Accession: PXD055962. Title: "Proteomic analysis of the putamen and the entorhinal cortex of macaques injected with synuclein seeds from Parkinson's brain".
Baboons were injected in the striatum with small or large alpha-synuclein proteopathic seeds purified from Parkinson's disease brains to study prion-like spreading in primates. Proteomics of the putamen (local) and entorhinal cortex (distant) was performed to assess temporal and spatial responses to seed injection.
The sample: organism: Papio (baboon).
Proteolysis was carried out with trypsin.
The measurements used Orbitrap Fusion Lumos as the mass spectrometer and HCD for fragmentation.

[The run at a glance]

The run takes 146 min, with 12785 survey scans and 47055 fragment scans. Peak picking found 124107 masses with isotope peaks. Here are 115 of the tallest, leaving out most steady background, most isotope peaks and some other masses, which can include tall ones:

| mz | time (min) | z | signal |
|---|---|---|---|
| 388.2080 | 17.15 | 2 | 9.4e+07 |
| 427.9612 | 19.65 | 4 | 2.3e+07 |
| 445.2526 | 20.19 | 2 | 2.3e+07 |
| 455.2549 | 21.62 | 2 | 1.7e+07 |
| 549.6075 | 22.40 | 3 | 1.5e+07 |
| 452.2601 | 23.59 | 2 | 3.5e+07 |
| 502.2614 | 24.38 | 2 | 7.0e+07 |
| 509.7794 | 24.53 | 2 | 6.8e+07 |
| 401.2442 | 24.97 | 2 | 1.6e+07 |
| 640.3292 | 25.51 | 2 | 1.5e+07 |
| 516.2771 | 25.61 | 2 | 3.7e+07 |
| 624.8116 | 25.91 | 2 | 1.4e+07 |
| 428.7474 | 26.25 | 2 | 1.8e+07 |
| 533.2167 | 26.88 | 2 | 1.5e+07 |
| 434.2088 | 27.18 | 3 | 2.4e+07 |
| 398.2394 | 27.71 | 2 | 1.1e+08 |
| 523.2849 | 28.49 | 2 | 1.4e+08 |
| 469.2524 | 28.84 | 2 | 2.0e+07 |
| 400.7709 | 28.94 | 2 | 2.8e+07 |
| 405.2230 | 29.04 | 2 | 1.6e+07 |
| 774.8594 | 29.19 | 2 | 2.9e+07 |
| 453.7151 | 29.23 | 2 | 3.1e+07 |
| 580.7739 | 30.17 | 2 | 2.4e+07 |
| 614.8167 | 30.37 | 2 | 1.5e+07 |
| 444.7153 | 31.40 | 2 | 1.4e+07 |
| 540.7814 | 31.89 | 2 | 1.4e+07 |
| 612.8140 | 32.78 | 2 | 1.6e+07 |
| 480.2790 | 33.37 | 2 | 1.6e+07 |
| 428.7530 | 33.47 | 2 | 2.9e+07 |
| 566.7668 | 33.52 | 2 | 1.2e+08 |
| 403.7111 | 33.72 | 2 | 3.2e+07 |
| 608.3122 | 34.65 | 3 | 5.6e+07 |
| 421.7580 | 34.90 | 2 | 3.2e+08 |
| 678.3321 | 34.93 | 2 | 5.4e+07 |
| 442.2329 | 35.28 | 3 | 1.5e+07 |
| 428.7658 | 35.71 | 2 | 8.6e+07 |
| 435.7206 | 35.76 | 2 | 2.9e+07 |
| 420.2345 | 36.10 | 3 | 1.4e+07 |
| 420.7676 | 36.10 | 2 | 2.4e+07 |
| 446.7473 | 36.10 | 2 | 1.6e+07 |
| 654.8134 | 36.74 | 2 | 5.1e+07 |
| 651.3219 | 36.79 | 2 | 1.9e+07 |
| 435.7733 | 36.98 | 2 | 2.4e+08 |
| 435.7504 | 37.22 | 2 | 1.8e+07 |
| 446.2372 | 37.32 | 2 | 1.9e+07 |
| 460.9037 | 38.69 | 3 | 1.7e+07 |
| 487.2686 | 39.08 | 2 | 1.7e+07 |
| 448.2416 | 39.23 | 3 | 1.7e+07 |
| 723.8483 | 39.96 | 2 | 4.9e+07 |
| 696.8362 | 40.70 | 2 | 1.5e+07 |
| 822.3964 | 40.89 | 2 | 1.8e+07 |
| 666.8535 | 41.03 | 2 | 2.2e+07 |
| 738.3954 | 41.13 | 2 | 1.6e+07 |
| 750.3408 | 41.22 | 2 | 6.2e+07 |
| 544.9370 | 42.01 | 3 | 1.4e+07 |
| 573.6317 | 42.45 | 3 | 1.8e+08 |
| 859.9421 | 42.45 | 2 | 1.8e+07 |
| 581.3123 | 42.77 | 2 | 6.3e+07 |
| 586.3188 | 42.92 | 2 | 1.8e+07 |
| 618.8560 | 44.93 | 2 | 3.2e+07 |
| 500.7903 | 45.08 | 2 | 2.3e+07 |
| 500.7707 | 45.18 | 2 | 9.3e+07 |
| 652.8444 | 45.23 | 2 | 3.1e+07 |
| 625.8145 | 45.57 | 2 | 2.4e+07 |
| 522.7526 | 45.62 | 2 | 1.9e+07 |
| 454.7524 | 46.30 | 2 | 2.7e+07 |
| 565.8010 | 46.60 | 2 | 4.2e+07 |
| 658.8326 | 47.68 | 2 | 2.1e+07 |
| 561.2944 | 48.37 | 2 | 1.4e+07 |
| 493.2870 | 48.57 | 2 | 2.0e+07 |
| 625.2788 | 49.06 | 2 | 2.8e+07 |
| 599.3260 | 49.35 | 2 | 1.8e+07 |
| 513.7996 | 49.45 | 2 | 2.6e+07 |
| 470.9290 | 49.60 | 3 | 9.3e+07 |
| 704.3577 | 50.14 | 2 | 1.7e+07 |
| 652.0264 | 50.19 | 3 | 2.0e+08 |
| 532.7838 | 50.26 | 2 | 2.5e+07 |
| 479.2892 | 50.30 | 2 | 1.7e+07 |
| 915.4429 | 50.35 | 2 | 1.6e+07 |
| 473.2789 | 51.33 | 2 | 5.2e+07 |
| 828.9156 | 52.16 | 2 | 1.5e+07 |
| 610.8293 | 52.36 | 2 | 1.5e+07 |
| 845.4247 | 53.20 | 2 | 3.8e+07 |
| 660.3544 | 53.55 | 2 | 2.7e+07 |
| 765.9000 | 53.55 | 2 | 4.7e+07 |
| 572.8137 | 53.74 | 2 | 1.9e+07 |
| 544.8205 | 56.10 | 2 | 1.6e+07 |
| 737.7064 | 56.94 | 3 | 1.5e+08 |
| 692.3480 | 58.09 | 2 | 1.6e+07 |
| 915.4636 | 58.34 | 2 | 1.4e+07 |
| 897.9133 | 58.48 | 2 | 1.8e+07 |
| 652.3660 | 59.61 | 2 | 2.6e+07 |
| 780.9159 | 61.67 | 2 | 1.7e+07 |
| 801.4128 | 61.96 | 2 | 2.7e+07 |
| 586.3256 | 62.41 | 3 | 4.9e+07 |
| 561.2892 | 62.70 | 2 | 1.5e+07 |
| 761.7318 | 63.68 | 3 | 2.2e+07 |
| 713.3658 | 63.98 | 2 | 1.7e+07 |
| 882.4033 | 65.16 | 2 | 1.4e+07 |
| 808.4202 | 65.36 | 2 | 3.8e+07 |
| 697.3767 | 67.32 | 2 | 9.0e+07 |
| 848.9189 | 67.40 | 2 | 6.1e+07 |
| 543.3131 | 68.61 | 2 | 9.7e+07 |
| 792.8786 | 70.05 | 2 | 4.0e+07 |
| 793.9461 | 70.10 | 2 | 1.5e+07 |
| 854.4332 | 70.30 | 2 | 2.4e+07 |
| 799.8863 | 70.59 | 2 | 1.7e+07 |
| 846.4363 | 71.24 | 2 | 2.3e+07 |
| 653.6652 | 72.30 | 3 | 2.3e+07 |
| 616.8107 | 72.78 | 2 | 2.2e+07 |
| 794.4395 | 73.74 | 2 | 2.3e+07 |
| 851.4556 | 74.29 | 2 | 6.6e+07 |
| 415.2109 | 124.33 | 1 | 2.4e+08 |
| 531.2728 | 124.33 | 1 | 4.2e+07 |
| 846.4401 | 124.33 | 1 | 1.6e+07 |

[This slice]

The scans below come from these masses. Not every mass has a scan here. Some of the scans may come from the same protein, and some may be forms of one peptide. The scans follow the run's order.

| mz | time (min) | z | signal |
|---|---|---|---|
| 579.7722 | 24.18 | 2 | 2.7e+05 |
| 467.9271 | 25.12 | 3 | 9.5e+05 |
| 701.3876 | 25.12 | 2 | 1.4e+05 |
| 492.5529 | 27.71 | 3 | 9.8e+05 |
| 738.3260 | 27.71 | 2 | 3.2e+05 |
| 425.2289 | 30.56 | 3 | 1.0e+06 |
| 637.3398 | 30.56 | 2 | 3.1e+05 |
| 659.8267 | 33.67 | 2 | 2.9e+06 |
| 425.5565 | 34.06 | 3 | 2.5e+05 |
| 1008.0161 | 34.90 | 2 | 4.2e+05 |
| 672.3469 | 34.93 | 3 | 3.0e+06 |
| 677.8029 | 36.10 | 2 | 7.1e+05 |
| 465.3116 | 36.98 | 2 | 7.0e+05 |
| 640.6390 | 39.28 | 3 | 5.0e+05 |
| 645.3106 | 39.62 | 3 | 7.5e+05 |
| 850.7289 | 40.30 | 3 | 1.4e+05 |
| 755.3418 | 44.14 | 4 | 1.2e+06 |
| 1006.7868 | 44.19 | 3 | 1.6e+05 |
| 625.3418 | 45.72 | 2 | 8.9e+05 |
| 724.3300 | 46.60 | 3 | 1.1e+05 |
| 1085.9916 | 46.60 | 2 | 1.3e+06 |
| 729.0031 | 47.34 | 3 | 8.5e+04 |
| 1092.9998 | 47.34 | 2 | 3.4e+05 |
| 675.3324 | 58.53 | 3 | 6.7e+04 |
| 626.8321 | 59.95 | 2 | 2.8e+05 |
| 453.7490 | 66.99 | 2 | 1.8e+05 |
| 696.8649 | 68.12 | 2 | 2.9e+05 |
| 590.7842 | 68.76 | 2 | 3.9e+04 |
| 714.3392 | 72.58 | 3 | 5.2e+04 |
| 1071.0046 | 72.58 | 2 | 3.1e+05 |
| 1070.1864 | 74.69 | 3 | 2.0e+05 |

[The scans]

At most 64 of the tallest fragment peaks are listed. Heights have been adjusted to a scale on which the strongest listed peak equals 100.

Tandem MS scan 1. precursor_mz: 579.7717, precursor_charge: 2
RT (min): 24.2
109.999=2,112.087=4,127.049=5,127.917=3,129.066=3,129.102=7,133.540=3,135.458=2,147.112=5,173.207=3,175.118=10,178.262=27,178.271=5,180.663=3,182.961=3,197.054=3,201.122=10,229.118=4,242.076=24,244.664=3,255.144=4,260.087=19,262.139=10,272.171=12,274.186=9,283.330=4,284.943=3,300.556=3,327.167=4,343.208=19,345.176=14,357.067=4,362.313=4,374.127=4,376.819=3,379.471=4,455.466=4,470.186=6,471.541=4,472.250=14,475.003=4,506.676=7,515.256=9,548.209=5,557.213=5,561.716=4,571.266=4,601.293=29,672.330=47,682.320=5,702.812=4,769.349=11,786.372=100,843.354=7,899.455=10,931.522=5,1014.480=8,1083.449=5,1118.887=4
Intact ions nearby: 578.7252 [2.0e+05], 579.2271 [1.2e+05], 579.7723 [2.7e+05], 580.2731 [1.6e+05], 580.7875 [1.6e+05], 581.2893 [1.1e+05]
Candidates, best first:
* GSDINAEEAPR | 0.99
Fragment ions: immonium R-NH3 at 112.087, b2-H2O at 127.049, y1 at 175.118, internal DI-CO at 201.122, internal DI at 229.118, b3-H2O at 242.076, y2-NH3 at 255.144, b3 at 260.087, y2 at 272.171, y3 at 343.208, b5-NH3 at 470.186, y4 at 472.250, y5 at 601.293, y6 at 672.330, y7-NH3 at 769.349, y7 at 786.372, y8 at 899.455, y9 at 1014.480

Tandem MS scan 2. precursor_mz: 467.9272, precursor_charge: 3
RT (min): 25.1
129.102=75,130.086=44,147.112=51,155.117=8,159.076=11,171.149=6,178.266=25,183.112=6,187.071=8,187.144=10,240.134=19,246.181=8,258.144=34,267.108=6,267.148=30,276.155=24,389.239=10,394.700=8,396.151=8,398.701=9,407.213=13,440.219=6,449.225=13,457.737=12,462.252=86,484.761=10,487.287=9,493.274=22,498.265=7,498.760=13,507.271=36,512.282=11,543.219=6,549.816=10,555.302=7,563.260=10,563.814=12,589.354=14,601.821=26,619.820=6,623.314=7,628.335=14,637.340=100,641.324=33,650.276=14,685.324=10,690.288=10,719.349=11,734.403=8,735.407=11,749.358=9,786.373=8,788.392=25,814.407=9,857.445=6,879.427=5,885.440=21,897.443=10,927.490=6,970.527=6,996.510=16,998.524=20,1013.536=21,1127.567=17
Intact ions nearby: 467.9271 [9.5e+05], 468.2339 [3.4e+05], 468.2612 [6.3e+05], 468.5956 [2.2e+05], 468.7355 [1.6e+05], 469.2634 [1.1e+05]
Candidates, best first:
* KANDRLDTVIEK | 0.99
Fragment ions: y1-H2O at 129.102, y1-NH3 at 130.086, y1 at 147.112, b2-NH3 at 183.112, y2-H2O at 258.144, y2 at 276.155, y3 at 389.239, b7-NH3++ at 398.701, b7++ at 407.213, b8-NH3++ at 449.225, b8++ at 457.737, parent-NH3+++ at 462.252, y8++ at 487.287, b9-H2O++ at 498.265, b9-NH3++ at 498.760, b9++ at 507.271, b10-NH3++ at 555.302, b10++ at 563.814, y5 at 589.354, y10++ at 601.821, b11-NH3++ at 619.820, b11++ at 628.335, y11++ at 637.340, b8-NH3 at 897.443, b9-NH3 at 996.510, b9 at 1013.536

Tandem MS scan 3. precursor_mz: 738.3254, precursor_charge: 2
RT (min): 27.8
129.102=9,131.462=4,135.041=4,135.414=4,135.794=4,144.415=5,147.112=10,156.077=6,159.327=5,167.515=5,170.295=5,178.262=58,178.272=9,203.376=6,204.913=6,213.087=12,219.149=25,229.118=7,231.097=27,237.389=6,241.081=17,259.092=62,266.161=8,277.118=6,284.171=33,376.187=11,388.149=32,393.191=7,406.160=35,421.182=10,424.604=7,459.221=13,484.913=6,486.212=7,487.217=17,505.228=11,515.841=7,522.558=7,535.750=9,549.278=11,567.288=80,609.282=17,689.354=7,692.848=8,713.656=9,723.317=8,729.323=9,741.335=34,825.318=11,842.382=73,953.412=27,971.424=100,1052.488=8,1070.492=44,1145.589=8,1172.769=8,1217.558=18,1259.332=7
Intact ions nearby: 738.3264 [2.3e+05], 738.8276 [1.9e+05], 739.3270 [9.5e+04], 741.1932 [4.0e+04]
Candidates, best first:
* EEFVETC[Propionamide]PGEHK | 0.90
Fragment ions: y1-H2O at 129.102, y1 at 147.112, internal VE at 229.118, a2 at 231.097, b2-H2O at 241.081, b2 at 259.092, y2-H2O at 266.161, internal EF at 277.118, y2 at 284.171, internal EFV at 376.187, b3-H2O at 388.149, b3 at 406.160, internal PGEH at 421.182, y8++ at 486.212, b4-H2O at 487.217, b4 at 505.228, y9++ at 535.750, y5-H2O at 549.278, y5 at 567.288, y10++ at 609.282, y6-H2O at 723.317, parent-H2O++ at 729.323, y6 at 741.335, y7 at 842.382, y8-H2O at 953.412, y8 at 971.424, y9-H2O at 1052.488, y9 at 1070.492, y10 at 1217.558

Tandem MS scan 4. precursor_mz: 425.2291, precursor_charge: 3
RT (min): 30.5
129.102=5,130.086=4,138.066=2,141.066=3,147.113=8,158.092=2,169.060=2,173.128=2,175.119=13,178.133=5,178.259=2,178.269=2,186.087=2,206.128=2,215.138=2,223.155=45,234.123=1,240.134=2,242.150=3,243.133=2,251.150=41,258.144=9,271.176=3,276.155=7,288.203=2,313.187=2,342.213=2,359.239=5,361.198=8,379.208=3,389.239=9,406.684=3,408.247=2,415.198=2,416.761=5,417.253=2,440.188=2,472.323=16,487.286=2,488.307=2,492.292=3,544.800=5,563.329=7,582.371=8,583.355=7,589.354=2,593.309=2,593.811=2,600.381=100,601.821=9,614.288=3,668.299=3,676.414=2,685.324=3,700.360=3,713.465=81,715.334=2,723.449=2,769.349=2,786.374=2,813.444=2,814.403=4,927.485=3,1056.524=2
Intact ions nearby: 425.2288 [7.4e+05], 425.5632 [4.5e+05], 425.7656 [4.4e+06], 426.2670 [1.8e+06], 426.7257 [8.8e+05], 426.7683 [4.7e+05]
Relative to scan 2, the neutral mass is about 128.09 Da lighter. Recurring here: that scan's y1, y2, y3, y5, y8++ and y10++.
Candidates, best first:
* ANDRLDTVIEK | 0.99
Fragment ions: y1-H2O at 129.102, y1-NH3 at 130.086, y1 at 147.113, a2 at 158.092, b2-NH3 at 169.060, b2 at 186.087, y2-H2O at 258.144, y2 at 276.155, y3 at 389.239, b4-NH3 at 440.188, y8++ at 487.286, y4 at 488.307, y9++ at 544.800, y5 at 589.354, y10-NH3++ at 593.309, y10-NH3++ isotope at 593.811, y10++ at 601.821, b6-NH3 at 668.299, b6 at 685.324, b7-NH3 at 769.349, b7 at 786.374

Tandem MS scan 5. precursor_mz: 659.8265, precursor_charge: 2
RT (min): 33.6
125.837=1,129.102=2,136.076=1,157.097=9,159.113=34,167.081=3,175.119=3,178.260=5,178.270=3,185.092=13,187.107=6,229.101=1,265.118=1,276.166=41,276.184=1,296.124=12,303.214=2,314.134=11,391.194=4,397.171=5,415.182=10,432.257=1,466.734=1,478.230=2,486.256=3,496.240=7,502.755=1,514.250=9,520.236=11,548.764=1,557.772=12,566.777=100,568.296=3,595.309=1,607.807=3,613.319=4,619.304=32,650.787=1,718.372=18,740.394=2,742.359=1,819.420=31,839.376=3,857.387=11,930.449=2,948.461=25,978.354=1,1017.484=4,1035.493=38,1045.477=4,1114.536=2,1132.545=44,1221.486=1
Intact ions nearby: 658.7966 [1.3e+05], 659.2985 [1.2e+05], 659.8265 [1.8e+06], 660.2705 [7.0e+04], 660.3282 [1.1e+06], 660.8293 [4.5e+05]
Candidates, best first:
* SVPSETVVEDTR | 0.99
Fragment ions: internal PS-CO at 157.097, a2 at 159.113, internal PS-H2O at 167.081, y1 at 175.119, internal PS at 185.092, b2 at 187.107, y2 at 276.166, internal PSE-H2O at 296.124, internal PSE at 314.134, y3 at 391.194, internal PSET at 415.182, internal PSETV at 514.250, y4 at 520.236, y10-H2O++ at 557.772, y10++ at 566.777, internal PSETVV at 613.319, y5 at 619.304, y6 at 718.372, y7 at 819.420, y8-H2O at 930.449, y8 at 948.461, y9-H2O at 1017.484, y9 at 1035.493, y10-H2O at 1114.536, y10 at 1132.545

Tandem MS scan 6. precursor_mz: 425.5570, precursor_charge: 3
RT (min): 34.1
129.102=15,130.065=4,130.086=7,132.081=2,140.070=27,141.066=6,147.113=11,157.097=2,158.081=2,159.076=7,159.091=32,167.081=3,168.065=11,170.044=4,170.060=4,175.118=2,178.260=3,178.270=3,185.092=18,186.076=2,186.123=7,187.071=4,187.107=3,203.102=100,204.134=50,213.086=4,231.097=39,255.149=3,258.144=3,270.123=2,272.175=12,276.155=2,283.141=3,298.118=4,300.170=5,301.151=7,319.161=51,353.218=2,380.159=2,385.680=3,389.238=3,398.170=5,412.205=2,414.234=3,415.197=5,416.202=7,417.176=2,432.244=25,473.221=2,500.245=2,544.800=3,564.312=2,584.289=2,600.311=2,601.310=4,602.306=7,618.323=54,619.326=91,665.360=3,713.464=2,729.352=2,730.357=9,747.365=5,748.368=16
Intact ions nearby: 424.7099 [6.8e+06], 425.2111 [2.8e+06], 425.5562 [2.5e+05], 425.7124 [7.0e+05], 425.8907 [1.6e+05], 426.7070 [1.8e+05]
Against scan 4, the neutral mass is about 0.98 Da heavier. Shared peaks include scan 4's y1, y2, y3 and y9++. Moved by the same mass: scan 4's b2 to 187.071.
Candidates, best first:
* AN[Deamidated]DRLDTVIEK | 0.60
Fragment ions: y1-H2O at 129.102, y1-NH3 at 130.086, y1 at 147.113, a2 at 159.076, b2-NH3 at 170.044, b2 at 187.071, y2-H2O at 258.144, y2 at 276.155, y3 at 389.238, y9++ at 544.800

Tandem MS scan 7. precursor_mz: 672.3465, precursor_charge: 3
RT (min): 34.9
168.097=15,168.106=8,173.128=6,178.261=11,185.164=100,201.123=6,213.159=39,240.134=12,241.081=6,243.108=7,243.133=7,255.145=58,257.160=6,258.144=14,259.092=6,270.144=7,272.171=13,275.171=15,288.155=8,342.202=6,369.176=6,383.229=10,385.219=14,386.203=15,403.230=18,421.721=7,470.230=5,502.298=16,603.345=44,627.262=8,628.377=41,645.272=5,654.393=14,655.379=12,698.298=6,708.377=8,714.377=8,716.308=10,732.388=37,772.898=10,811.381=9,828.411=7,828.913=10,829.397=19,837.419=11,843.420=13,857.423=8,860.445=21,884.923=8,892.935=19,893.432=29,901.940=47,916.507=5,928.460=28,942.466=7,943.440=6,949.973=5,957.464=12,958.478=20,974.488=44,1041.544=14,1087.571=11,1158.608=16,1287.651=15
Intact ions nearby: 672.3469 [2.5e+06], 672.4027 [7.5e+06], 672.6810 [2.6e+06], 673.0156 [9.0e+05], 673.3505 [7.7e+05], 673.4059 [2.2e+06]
Candidates, best first:
* VLEEEKEAINQETVQQK | 0.99
Fragment ions: internal TV-CO at 173.128, a2 at 185.164, internal TV at 201.123, b2 at 213.159, internal EE-H2O at 241.081, internal NQ at 243.108, internal LE at 243.133, y2-H2O at 257.160, y2-NH3 at 258.144, internal EE at 259.092, y2 at 275.171, b3 at 342.202, y3-H2O at 385.219, y3-NH3 at 386.203, y3 at 403.230, y7-H2O++ at 421.721, y4 at 502.298, y5 at 603.345, y12++ at 708.377, y6-H2O at 714.377, y6 at 732.388, y13++ at 772.898, y14-H2O++ at 828.411, y14-NH3++ at 828.913, y14++ at 837.419, y7-NH3 at 843.420, b7 at 857.423, y7 at 860.445, y15-H2O++ at 892.935, y15-NH3++ at 893.432, y15++ at 901.940, b8 at 928.460, y16-NH3++ at 949.973, y8-NH3 at 957.464, y16++ at 958.478, y8 at 974.488, b9 at 1041.544, y9 at 1087.571, y10 at 1158.608, y11 at 1287.651

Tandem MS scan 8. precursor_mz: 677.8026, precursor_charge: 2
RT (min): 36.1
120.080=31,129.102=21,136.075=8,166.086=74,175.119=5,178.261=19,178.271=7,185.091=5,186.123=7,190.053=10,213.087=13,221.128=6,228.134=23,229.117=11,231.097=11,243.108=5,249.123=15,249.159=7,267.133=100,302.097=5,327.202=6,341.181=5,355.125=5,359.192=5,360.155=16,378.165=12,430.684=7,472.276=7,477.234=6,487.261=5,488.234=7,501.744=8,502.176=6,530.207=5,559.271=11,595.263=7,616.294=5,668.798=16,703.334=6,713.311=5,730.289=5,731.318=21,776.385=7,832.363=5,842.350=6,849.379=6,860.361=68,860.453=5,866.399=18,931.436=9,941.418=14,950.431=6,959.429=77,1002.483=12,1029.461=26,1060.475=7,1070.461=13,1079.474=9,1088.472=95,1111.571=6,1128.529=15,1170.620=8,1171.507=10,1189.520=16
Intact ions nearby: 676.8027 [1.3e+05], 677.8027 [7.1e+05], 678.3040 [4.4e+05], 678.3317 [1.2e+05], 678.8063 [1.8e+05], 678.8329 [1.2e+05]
Candidates, best first:
* KTEEAGDEVETF | 0.99
Fragment ions: immonium F at 120.080, y1 at 166.086, internal TE-H2O at 213.087, internal EV at 229.117, internal TE at 231.097, y2-H2O at 249.123, y2 at 267.133, internal GDE at 302.097, b3-H2O at 341.181, b3 at 359.192, y3-H2O at 378.165, b8++ at 430.684, y4-H2O at 477.234, b4 at 488.234, b5 at 559.271, b11++ at 595.263, b6 at 616.294, parent-H2O++ at 668.798, b7-H2O at 713.311, b7 at 731.318, a8 at 832.363, b8-H2O at 842.350, b8 at 860.361, a9 at 931.436, b9-H2O at 941.418, b9 at 959.429, a10 at 1060.475, b10-H2O at 1070.461, b10 at 1088.472, b11-H2O at 1171.507, b11 at 1189.520

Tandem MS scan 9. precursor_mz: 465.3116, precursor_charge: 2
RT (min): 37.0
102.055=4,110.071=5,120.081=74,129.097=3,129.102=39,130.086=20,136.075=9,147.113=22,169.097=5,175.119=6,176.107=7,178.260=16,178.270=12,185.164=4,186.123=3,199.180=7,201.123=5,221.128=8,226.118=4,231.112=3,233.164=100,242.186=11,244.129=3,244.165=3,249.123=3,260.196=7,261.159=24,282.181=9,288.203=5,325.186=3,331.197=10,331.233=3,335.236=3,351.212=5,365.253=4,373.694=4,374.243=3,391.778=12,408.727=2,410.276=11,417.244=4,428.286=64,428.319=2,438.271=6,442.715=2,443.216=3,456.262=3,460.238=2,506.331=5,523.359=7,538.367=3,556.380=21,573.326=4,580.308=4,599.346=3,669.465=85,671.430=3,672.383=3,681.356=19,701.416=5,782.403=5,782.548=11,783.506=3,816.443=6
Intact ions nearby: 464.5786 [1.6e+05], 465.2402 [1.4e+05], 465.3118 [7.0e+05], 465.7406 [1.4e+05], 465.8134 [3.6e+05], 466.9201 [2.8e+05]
Candidates, best first:
* FILKPAIK | 0.99
Fragment ions: immonium F at 120.081, y1-H2O at 129.102, y1-NH3 at 130.086, y1 at 147.113, internal PA at 169.097, a2 at 233.164, y2-H2O at 242.186, y2 at 260.196, b2 at 261.159, internal PAI at 282.181, y3 at 331.233, y6++ at 335.236, b3 at 374.243, y7++ at 391.778, y4-H2O at 410.276, y4 at 428.286, y5 at 556.380, y6 at 669.465, y7 at 782.548, b7 at 783.506

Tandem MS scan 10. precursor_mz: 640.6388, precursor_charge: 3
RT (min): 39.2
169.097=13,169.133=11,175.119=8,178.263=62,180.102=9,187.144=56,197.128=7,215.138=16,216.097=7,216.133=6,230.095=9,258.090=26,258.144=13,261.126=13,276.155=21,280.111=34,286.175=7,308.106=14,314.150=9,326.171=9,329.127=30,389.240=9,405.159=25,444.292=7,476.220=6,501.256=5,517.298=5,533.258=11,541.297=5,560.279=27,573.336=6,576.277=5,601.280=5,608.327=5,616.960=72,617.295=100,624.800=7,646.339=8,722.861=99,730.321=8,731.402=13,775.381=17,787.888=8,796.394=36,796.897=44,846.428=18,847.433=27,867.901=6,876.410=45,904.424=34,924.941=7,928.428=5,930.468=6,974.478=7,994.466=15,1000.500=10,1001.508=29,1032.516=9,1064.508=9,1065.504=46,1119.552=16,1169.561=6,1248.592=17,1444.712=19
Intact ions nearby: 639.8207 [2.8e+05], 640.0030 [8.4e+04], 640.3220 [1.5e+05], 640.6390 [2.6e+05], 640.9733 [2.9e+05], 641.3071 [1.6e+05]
Candidates, best first:
* APC[Carbamidomethyl]FPVESKEEEQIEK | 0.99
Fragment ions: b2 at 169.097, y2-H2O at 258.144, y2 at 276.155, internal PVE at 326.171, b3 at 329.127, y3 at 389.240, internal PC[Carbamidomethyl]F at 405.159, y4 at 517.298, internal PVESK at 541.297, y9++ at 560.279, internal PC[Carbamidomethyl]FPV at 601.280, y15+++ at 616.960, y15+++ isotope at 617.295, y10++ at 624.800, y5 at 646.339, y12++ at 722.861, internal PC[Carbamidomethyl]FPVE at 730.321, y6 at 775.381, y13-NH3++ at 787.888, y13++ at 796.394, y13++ isotope at 796.897, y14-NH3++ at 867.901, y14++ at 876.410, y7 at 904.424, y15++ at 924.941, y8 at 1032.516, y9 at 1119.552, y10 at 1248.592, y12 at 1444.712

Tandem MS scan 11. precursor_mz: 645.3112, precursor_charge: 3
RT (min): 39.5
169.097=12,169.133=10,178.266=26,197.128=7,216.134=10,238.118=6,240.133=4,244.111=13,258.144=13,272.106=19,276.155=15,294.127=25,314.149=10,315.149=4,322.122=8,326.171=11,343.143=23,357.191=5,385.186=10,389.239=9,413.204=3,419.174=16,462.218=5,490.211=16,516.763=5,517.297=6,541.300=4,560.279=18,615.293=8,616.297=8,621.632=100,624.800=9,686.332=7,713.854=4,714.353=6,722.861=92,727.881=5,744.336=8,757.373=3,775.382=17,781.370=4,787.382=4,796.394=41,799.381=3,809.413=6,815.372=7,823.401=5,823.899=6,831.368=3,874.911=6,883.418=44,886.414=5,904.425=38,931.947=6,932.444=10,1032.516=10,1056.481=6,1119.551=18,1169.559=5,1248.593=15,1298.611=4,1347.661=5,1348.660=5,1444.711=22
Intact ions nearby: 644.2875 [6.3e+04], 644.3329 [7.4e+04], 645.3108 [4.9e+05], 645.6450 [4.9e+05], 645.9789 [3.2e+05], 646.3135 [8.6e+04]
Compared with scan 10, this peptide measures about 14.02 Da heavier. The peaks in common include scan 10's y8, y9, y9++, y10, y10++, y12, y12++ and y13++. Shifted by that mass, divided by the ion's charge: scan 10's b3 to 343.143, y14++ to 883.418, y15++ to 931.947, y15+++ to 621.632.
Candidates, best first:
* APC[Propionamide]FPVESKEEEQIEK | 0.90
Fragment ions: b2 at 169.097, internal PV-CO at 169.133, internal PV at 197.128, internal SK at 216.134, internal PC[Propionamide]-CO at 244.111, y2-H2O at 258.144, internal PC[Propionamide] at 272.106, y2 at 276.155, internal C[Propionamide]F-CO at 294.127, a3 at 315.149, internal C[Propionamide]F at 322.122, internal PVE at 326.171, b3 at 343.143, y3 at 389.239, internal PVES at 413.204, internal PC[Propionamide]F at 419.174, a4 at 462.218, b4 at 490.211, y8++ at 516.763, y4 at 517.297, internal PVESK at 541.300, y9++ at 560.279, internal PC[Propionamide]FPV at 615.293, y15+++ at 621.632, y10++ at 624.800, b6 at 686.332, y12-H2O++ at 713.854, y12-NH3++ at 714.353, y12++ at 722.861, internal PC[Propionamide]FPVE at 744.336, y6-H2O at 757.373, y6 at 775.382, y13-H2O++ at 787.382, y13++ at 796.394, b7 at 815.372, y14-NH3++ at 874.911, y14++ at 883.418, y7-H2O at 886.414, y7 at 904.425, y15++ at 931.947, y15++ isotope at 932.444, y8 at 1032.516, y9 at 1119.551, y10 at 1248.593, y11 at 1347.661, y11 isotope at 1348.660, y12 at 1444.711

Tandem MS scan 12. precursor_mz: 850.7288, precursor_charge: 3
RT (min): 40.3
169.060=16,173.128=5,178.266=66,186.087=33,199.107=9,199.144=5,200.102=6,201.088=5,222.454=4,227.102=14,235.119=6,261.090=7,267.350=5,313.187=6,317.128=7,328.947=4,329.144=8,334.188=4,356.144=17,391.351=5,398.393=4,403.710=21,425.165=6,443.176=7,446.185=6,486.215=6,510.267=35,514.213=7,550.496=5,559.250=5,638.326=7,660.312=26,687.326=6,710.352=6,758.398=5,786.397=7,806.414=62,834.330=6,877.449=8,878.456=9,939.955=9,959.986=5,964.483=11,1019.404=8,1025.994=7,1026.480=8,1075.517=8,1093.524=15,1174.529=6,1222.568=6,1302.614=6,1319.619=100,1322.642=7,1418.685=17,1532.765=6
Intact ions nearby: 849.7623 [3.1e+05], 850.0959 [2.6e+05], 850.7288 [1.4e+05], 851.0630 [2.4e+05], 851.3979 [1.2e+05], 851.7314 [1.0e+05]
Candidates, best first:
* GQMESSAEAQIVPEESAPAGAPHEK | 0.99
Fragment ions: b2-NH3 at 169.060, b2 at 186.087, internal PE-CO at 199.107, internal AQ at 200.102, internal AE at 201.088, internal PE at 227.102, internal PH at 235.119, internal ME at 261.090, internal AQI at 313.187, b3 at 317.128, internal EAQ at 329.144, internal PEE at 356.144, y8++ at 403.710, internal PEES at 443.176, y4 at 510.267, internal PEESA at 514.213, y6 at 638.326, y13++ at 660.312, y8 at 806.414, y9 at 877.449, y9 isotope at 878.456, y10 at 964.483, b10 at 1019.404, y11-H2O at 1075.517, y11 at 1093.524, y23-NH3++ at 1174.529, y12 at 1222.568, y13 at 1319.619, y14 at 1418.685

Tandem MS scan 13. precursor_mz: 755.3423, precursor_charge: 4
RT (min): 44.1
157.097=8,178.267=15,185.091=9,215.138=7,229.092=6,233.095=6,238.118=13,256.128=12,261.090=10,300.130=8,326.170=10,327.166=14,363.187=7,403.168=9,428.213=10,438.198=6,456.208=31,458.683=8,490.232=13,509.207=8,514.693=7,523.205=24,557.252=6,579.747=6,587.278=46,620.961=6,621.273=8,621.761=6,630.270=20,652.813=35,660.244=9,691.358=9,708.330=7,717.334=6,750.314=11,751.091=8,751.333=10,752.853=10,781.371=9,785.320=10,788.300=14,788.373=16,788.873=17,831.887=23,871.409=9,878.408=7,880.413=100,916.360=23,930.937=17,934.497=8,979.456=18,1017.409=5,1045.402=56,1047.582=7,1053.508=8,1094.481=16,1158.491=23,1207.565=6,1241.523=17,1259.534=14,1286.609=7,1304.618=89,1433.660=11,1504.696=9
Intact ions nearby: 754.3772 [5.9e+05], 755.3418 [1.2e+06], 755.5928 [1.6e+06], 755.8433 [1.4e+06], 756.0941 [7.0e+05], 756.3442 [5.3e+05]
Candidates, best first:
* MEFHDQQELTPSAAEPLDTKEEESEK | 0.99
Fragment ions: internal PS-CO at 157.097, internal PS at 185.091, internal LT at 215.138, a2 at 233.095, internal PSA-H2O at 238.118, internal PSA at 256.128, b2 at 261.090, internal PLD at 326.170, internal PSAA at 327.166, y3 at 363.187, internal PSAAE at 456.208, b7++ at 458.683, y8++ at 490.232, internal HDQQ at 509.207, b8-NH3++ at 514.693, b8++ at 523.205, b9++ at 579.747, y16+++ at 587.278, y17+++ at 620.961, y5 at 621.273, b10-NH3++ at 621.761, b10++ at 630.270, y11++ at 652.813, b5 at 660.244, y12-H2O++ at 708.330, y12++ at 717.334, y6 at 750.314, parent-NH3++++ at 751.091, y13++ at 752.853, b6 at 788.300, y14++ at 788.373, y14++ isotope at 788.873, y15++ at 831.887, y16-H2O++ at 871.409, y7 at 878.408, y16++ at 880.413, b7 at 916.360, y17++ at 930.937, y8 at 979.456, a8 at 1017.409, b8 at 1045.402, y9 at 1094.481, b9 at 1158.491, y10 at 1207.565, b10-H2O at 1241.523, b10 at 1259.534, y11-H2O at 1286.609, y11 at 1304.618, y12 at 1433.660, y13 at 1504.696

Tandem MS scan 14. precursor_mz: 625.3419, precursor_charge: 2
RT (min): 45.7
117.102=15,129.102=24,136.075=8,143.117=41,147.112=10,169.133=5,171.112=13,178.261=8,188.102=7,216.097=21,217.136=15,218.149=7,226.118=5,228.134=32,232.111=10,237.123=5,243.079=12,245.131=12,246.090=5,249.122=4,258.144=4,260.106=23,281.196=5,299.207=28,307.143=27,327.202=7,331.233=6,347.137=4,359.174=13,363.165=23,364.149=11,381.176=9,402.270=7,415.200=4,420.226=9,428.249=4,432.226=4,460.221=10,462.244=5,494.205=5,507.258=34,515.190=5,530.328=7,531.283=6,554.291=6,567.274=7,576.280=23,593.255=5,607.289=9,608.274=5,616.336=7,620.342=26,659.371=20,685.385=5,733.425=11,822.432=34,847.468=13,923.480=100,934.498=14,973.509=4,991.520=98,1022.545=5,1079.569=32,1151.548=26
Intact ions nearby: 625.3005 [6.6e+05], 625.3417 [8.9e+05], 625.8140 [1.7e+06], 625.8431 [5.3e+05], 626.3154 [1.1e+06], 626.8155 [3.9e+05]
Candidates, best first:
* GLGVTYEQALAK | 0.99
Fragment ions: y1-H2O at 129.102, immonium Y at 136.075, a2 at 143.117, y1 at 147.112, b2 at 171.112, y2 at 218.149, b3 at 228.134, internal GVT at 258.144, a4 at 299.207, b4 at 327.202, y3 at 331.233, y4 at 402.270, b5 at 428.249, y8++ at 462.244, y5 at 530.328, y10-H2O++ at 531.283, parent-H2O++ at 616.336, y6 at 659.371, y7 at 822.432, y8 at 923.480, y9 at 1022.545, y10 at 1079.569

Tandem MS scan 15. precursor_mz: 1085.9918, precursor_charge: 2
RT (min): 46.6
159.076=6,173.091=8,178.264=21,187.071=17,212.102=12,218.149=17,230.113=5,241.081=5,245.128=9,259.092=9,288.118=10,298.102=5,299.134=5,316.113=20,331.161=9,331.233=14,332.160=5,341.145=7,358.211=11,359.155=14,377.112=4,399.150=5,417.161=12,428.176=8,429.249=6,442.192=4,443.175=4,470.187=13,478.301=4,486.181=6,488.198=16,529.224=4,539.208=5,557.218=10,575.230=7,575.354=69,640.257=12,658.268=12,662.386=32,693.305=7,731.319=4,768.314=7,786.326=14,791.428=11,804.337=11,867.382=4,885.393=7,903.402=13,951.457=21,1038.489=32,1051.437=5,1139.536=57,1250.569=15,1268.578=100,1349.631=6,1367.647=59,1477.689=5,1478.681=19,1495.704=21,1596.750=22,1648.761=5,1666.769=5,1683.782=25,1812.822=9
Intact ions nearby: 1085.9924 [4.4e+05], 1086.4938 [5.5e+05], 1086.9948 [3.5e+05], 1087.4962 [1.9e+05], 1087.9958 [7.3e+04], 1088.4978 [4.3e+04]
Candidates, best first:
* ATGEESTQVETSC[Carbamidomethyl]ESPFLAK | 0.99
Fragment ions: internal TG at 159.076, b2 at 173.091, internal GE at 187.071, b3-H2O at 212.102, y2 at 218.149, b3 at 230.113, internal EE-H2O at 241.081, internal PF at 245.128, internal EE at 259.092, internal TGE at 288.118, internal GEE-H2O at 298.102, internal GEE at 316.113, a4 at 331.161, y3 at 331.233, internal SPF at 332.160, b4-H2O at 341.145, internal PFL at 358.211, b4 at 359.155, internal SC[Carbamidomethyl]E at 377.112, internal TGEE at 417.161, internal PFLA at 429.249, b5-H2O at 470.187, y4 at 478.301, b5 at 488.198, b6-H2O at 557.218, b6 at 575.230, y5 at 575.354, b7-H2O at 658.268, y6 at 662.386, b8-H2O at 786.326, y7 at 791.428, b8 at 804.337, b9-H2O at 885.393, b9 at 903.402, y8 at 951.457, y9 at 1038.489, y10 at 1139.536, y11-H2O at 1250.569, y11 at 1268.578, y12-H2O at 1349.631, y12 at 1367.647, y13-H2O at 1477.689, y13-NH3 at 1478.681, y13 at 1495.704, y14 at 1596.750, y15-NH3 at 1666.769, y15 at 1683.782, y16 at 1812.822

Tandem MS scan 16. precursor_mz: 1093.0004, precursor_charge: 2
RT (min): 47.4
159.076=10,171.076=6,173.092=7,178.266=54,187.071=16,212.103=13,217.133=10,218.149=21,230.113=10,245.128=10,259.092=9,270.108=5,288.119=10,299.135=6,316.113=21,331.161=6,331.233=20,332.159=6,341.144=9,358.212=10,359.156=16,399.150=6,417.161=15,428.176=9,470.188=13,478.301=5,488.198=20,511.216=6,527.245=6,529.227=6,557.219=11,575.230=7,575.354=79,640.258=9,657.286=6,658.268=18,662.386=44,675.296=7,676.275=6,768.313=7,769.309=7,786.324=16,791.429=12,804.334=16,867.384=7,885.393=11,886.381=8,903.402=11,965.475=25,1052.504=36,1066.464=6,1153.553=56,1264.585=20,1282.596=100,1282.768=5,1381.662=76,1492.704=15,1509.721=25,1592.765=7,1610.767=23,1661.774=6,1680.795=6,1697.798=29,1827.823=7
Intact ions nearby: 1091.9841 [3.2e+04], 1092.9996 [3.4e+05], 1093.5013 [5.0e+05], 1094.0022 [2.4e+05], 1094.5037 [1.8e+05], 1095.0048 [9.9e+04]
Compared with scan 15, the neutral mass is about 14.02 Da heavier. The peaks in common include scan 15's b8, b9, y2, y3, y4, y5, y6 and y7. Moved by the same mass: that scan's y8 to 965.475, y9 to 1052.504, y10 to 1153.553, y11 to 1282.596, y12 to 1381.662.
Candidates, best first:
* ATGEESTQVETSC[Propionamide]ESPFLAK | 0.90
Fragment ions: internal TG at 159.076, b2 at 173.092, internal GE at 187.071, b3-H2O at 212.103, internal PF-CO at 217.133, y2 at 218.149, b3 at 230.113, internal PF at 245.128, internal EE at 259.092, internal TGE-H2O at 270.108, internal TGE at 288.119, internal GEE at 316.113, a4 at 331.161, y3 at 331.233, internal SPF at 332.159, b4-H2O at 341.144, internal PFL at 358.212, b4 at 359.156, internal TGEE at 417.161, b5-H2O at 470.188, y4 at 478.301, b5 at 488.198, b6-H2O at 557.219, b6 at 575.230, y5 at 575.354, b7-H2O at 658.268, y6 at 662.386, b7 at 676.275, b8-H2O at 786.324, y7 at 791.429, b8 at 804.334, b9-H2O at 885.393, b9-NH3 at 886.381, b9 at 903.402, y8 at 965.475, y9 at 1052.504, y10 at 1153.553, y11-H2O at 1264.585, y11 at 1282.596, y12 at 1381.662, y13-NH3 at 1492.704, y13 at 1509.721, y14-H2O at 1592.765, y14 at 1610.767, y15 at 1697.798

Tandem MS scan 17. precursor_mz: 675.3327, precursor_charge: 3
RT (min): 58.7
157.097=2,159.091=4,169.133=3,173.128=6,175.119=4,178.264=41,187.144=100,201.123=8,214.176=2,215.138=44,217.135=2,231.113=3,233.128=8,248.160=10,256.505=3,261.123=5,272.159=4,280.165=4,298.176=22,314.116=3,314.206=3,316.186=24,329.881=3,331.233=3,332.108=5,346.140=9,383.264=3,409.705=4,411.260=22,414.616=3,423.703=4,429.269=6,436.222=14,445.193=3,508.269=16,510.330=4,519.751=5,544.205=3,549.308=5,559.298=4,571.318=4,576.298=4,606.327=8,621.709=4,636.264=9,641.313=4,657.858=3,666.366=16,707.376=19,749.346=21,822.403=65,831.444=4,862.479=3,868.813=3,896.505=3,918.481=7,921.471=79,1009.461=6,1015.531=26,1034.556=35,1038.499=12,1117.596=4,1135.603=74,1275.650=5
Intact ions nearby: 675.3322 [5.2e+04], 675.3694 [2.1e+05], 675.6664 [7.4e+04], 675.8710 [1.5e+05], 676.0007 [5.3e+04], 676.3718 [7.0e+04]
Candidates, best first:
* NKDDYIPYPSIDEVVEK | 0.90
Fragment ions: b7++ at 423.703, y9++ at 508.269, b5 at 636.264, b6 at 749.346, y7 at 831.444, y8 at 918.481, b8 at 1009.461, y9 at 1015.531, y11 at 1275.650
Probable second peptide in the scan: TLTIVDTGIGMTK (2+, m/z 675.37): b2 at 215.138, y2 at 248.160, b3 at 316.186, b4 at 429.269, y4 at 436.222, y5 at 549.308, y6 at 606.327, y7 at 707.376, y8 at 822.403, y9 at 921.471, y10 at 1034.556, y11 at 1135.603

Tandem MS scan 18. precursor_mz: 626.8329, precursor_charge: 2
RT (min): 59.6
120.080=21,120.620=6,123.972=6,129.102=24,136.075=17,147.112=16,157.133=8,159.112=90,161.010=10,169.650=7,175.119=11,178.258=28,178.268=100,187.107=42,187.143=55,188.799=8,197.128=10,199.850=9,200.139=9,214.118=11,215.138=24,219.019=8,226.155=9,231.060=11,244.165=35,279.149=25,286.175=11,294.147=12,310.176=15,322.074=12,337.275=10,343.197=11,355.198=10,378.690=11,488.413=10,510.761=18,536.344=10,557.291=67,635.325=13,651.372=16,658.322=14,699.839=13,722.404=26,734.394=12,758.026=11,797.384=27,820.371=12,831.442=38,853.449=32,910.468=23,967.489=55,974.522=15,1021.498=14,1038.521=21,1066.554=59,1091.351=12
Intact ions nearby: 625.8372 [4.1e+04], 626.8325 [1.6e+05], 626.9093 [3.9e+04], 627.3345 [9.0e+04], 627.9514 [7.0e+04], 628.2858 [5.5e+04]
Candidates, best first:
* SVVNMADIIYK | 0.99
Fragment ions: y1-H2O at 129.102, immonium Y at 136.075, y1 at 147.112, a2 at 159.112, b2 at 187.107, b3 at 286.175, y2 at 310.176, y4 at 536.344, y5 at 651.372, y6 at 722.404, y7 at 853.449, y8 at 967.489, y9 at 1066.554

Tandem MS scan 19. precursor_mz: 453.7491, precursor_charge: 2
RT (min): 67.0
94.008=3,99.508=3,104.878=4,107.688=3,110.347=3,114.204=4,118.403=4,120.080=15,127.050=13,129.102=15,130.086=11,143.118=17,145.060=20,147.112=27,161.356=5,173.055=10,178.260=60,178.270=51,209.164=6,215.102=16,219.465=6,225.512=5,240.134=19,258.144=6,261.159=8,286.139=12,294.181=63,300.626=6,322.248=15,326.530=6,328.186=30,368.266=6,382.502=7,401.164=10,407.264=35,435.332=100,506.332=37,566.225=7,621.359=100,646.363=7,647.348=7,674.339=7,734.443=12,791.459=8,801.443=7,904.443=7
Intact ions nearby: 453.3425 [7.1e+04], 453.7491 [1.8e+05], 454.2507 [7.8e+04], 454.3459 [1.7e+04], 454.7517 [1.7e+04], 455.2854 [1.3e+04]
Candidates, best first: unidentified

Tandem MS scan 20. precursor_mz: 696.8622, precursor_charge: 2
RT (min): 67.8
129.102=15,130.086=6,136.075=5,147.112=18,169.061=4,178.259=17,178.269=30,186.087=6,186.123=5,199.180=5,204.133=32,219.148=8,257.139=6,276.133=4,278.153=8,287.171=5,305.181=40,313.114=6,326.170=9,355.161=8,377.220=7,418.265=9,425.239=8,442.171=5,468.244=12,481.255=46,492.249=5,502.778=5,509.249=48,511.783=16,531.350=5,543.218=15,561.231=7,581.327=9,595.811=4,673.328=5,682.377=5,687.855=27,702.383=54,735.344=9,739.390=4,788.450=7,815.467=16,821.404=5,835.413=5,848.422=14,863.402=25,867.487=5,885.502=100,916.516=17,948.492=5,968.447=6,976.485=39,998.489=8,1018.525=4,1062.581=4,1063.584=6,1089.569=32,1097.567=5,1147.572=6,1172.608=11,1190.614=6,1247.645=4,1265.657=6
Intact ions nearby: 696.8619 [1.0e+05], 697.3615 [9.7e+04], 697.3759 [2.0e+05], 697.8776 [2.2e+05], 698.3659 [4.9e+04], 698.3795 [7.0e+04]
Candidates, best first:
* QGGSFTLPLDVMK | 0.99
Fragment ions: y1-H2O at 129.102, y1-NH3 at 130.086, y1 at 147.112, b2-NH3 at 169.061, b2 at 186.087, y2 at 278.153, b4-NH3 at 313.114, internal PLD at 326.170, y3 at 377.220, internal PLDV at 425.239, y4 at 492.249, b6-NH3 at 561.231, y11-NH3++ at 595.811, b7-H2O at 673.328, parent-H2O++ at 687.855, y6 at 702.383, y7 at 815.467, y8 at 916.516, b10-H2O at 998.489, y9 at 1063.584, b11-H2O at 1097.567, y11-NH3 at 1190.614

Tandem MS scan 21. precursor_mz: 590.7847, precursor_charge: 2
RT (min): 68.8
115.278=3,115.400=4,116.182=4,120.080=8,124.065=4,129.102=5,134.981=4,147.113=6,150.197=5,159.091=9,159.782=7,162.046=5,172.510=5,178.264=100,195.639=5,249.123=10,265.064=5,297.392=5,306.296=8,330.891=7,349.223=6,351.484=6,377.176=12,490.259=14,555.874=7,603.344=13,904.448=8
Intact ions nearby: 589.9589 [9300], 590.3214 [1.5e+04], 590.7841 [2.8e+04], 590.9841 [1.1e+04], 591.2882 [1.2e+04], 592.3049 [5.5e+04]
Candidates, best first:
* EFDWLISDR | 0.99
Fragment ions: immonium F at 120.080, immonium W at 159.091, a2 at 249.123, y3 at 377.176, y4 at 490.259, y5 at 603.344, y7 at 904.448

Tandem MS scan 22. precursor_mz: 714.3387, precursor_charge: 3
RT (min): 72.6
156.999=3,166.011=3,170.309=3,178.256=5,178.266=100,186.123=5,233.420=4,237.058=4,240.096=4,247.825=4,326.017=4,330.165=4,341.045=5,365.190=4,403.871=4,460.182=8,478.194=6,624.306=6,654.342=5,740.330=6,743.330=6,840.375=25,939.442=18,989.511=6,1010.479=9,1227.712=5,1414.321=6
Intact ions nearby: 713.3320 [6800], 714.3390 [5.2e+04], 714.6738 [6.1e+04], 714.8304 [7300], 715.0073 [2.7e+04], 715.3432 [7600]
Candidates, best first:
* QDSFPVSLEQAVTDSAMTSK | 0.90
Fragment ions: internal SLE at 330.165, b4-H2O at 460.182, b4 at 478.194, y6 at 624.306, internal PVSLEQ at 654.342, b7-H2O at 743.330, y8 at 840.375, y9 at 939.442, y10 at 1010.479

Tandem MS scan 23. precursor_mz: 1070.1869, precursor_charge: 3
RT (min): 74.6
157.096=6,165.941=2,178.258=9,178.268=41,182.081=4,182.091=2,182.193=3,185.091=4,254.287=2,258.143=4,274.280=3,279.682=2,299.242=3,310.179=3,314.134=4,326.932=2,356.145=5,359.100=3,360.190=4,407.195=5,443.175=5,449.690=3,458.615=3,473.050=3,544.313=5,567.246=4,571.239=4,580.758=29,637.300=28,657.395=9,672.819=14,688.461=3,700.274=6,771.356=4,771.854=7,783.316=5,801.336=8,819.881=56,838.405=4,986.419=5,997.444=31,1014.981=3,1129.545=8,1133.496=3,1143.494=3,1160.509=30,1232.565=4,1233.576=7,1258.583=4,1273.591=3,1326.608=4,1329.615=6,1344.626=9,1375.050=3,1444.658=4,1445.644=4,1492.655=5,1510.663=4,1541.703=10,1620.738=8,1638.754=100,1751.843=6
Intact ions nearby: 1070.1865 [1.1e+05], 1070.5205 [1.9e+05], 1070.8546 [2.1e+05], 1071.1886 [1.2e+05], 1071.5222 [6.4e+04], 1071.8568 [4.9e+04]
Candidates, best first:
* SPEEGAETPVYLALLPPDAEGPHGQFVMEK | 0.80
* PSEEGAETPVYLALLPPDAEGPHGQFVMEK | 0.15
The peaks leave doubt about the order of one residue pair.
Fragment ions (best match): a2 at 157.096, b2 at 185.091, y2-H2O at 258.143, b3 at 314.134, internal PEE at 356.145, internal PVY at 360.190, y3 at 407.195, b4 at 443.175, internal PVYLA at 544.313, b6 at 571.239, internal PVYLAL at 657.395, b7 at 700.274, y14++ at 771.356, y14++ isotope at 771.854, b8-H2O at 783.316, b8 at 801.336, y15++ at 819.881, y7 at 838.405, b10 at 997.444, y10 at 1129.545, b11 at 1160.509, y11 at 1258.583, b12 at 1273.591, b13-H2O at 1326.608, y12 at 1329.615, b13 at 1344.626, y13 at 1444.658, y14 at 1541.703, y15-H2O at 1620.738, y15 at 1638.754, y16 at 1751.843

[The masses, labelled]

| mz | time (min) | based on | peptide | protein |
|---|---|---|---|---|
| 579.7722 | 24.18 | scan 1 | GSDINAEEAPR | CAMK4 |
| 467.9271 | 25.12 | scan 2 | KANDRLDTVIEK | MAP2 |
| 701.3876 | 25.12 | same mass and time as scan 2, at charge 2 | KANDRLDTVIEK | MAP2 |
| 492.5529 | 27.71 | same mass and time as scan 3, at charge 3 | EEFVETC[Propionamide]PGEHK | MAP2 |
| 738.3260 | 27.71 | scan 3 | EEFVETC[Propionamide]PGEHK | MAP2 |
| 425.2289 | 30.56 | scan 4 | ANDRLDTVIEK | MAP2 |
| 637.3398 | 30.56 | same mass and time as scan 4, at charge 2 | ANDRLDTVIEK | MAP2 |
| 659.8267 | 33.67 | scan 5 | SVPSETVVEDTR | MAP2 |
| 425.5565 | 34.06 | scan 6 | AN[Deamidated]DRLDTVIEK (uncertain) | MAP2, if the peptide is right |
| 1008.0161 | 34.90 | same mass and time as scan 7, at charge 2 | VLEEEKEAINQETVQQK | MAP2 |
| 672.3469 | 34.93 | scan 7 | VLEEEKEAINQETVQQK | MAP2 |
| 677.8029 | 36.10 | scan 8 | KTEEAGDEVETF | MAP2 |
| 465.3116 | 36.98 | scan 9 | FILKPAIK | MAP2 |
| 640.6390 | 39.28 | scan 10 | APC[Carbamidomethyl]FPVESKEEEQIEK | MAP2 |
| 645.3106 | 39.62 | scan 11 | APC[Propionamide]FPVESKEEEQIEK | MAP2 |
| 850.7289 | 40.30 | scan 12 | GQMESSAEAQIVPEESAPAGAPHEK | MAP2 |
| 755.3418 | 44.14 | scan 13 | MEFHDQQELTPSAAEPLDTKEEESEK | MAP2 |
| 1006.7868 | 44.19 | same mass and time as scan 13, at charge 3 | MEFHDQQELTPSAAEPLDTKEEESEK | MAP2 |
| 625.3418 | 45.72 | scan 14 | GLGVTYEQALAK | MAP2 |
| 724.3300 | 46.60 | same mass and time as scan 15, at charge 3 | ATGEESTQVETSC[Carbamidomethyl]ESPFLAK | MAP2 |
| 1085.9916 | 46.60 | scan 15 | ATGEESTQVETSC[Carbamidomethyl]ESPFLAK | MAP2 |
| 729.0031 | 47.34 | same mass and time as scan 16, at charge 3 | ATGEESTQVETSC[Propionamide]ESPFLAK | MAP2 |
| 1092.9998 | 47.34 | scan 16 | ATGEESTQVETSC[Propionamide]ESPFLAK | MAP2 |
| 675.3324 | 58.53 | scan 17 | NKDDYIPYPSIDEVVEK | RAP1GAP2 |
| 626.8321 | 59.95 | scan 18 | SVVNMADIIYK | ADAM22 |
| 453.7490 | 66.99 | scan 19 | unassigned | - |
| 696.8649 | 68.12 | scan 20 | QGGSFTLPLDVMK | MAP2 |
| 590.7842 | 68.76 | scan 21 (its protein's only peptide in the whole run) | EFDWLISDR | BRINP1 (rests on one peptide) |
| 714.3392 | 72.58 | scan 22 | QDSFPVSLEQAVTDSAMTSK | MAP2 |
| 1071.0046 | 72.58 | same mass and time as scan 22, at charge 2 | QDSFPVSLEQAVTDSAMTSK | MAP2 |
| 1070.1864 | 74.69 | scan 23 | SPEEGAETPVYLALLPPDAEGPHGQFVMEK (uncertain) | CBR1, if the peptide is right |

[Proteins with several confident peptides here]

- Scans 2, 3, 4, 5, 7, 8, 9, 10, 11, 12, 13, 14, 15, 16, 20 and 22: 14 peptides of Microtubule-associated protein (MAP2, A0A8I5NUT6, Papio anubis). These scans cover residues 189-213, 241-266, 400-412, 489-505, 578-597, 838-853, 856-875, 915-926, 1037-1048, 1061-1084, 1349-1360 and 1567-1574 of its 1994 residues. Scan 6 may belong here too.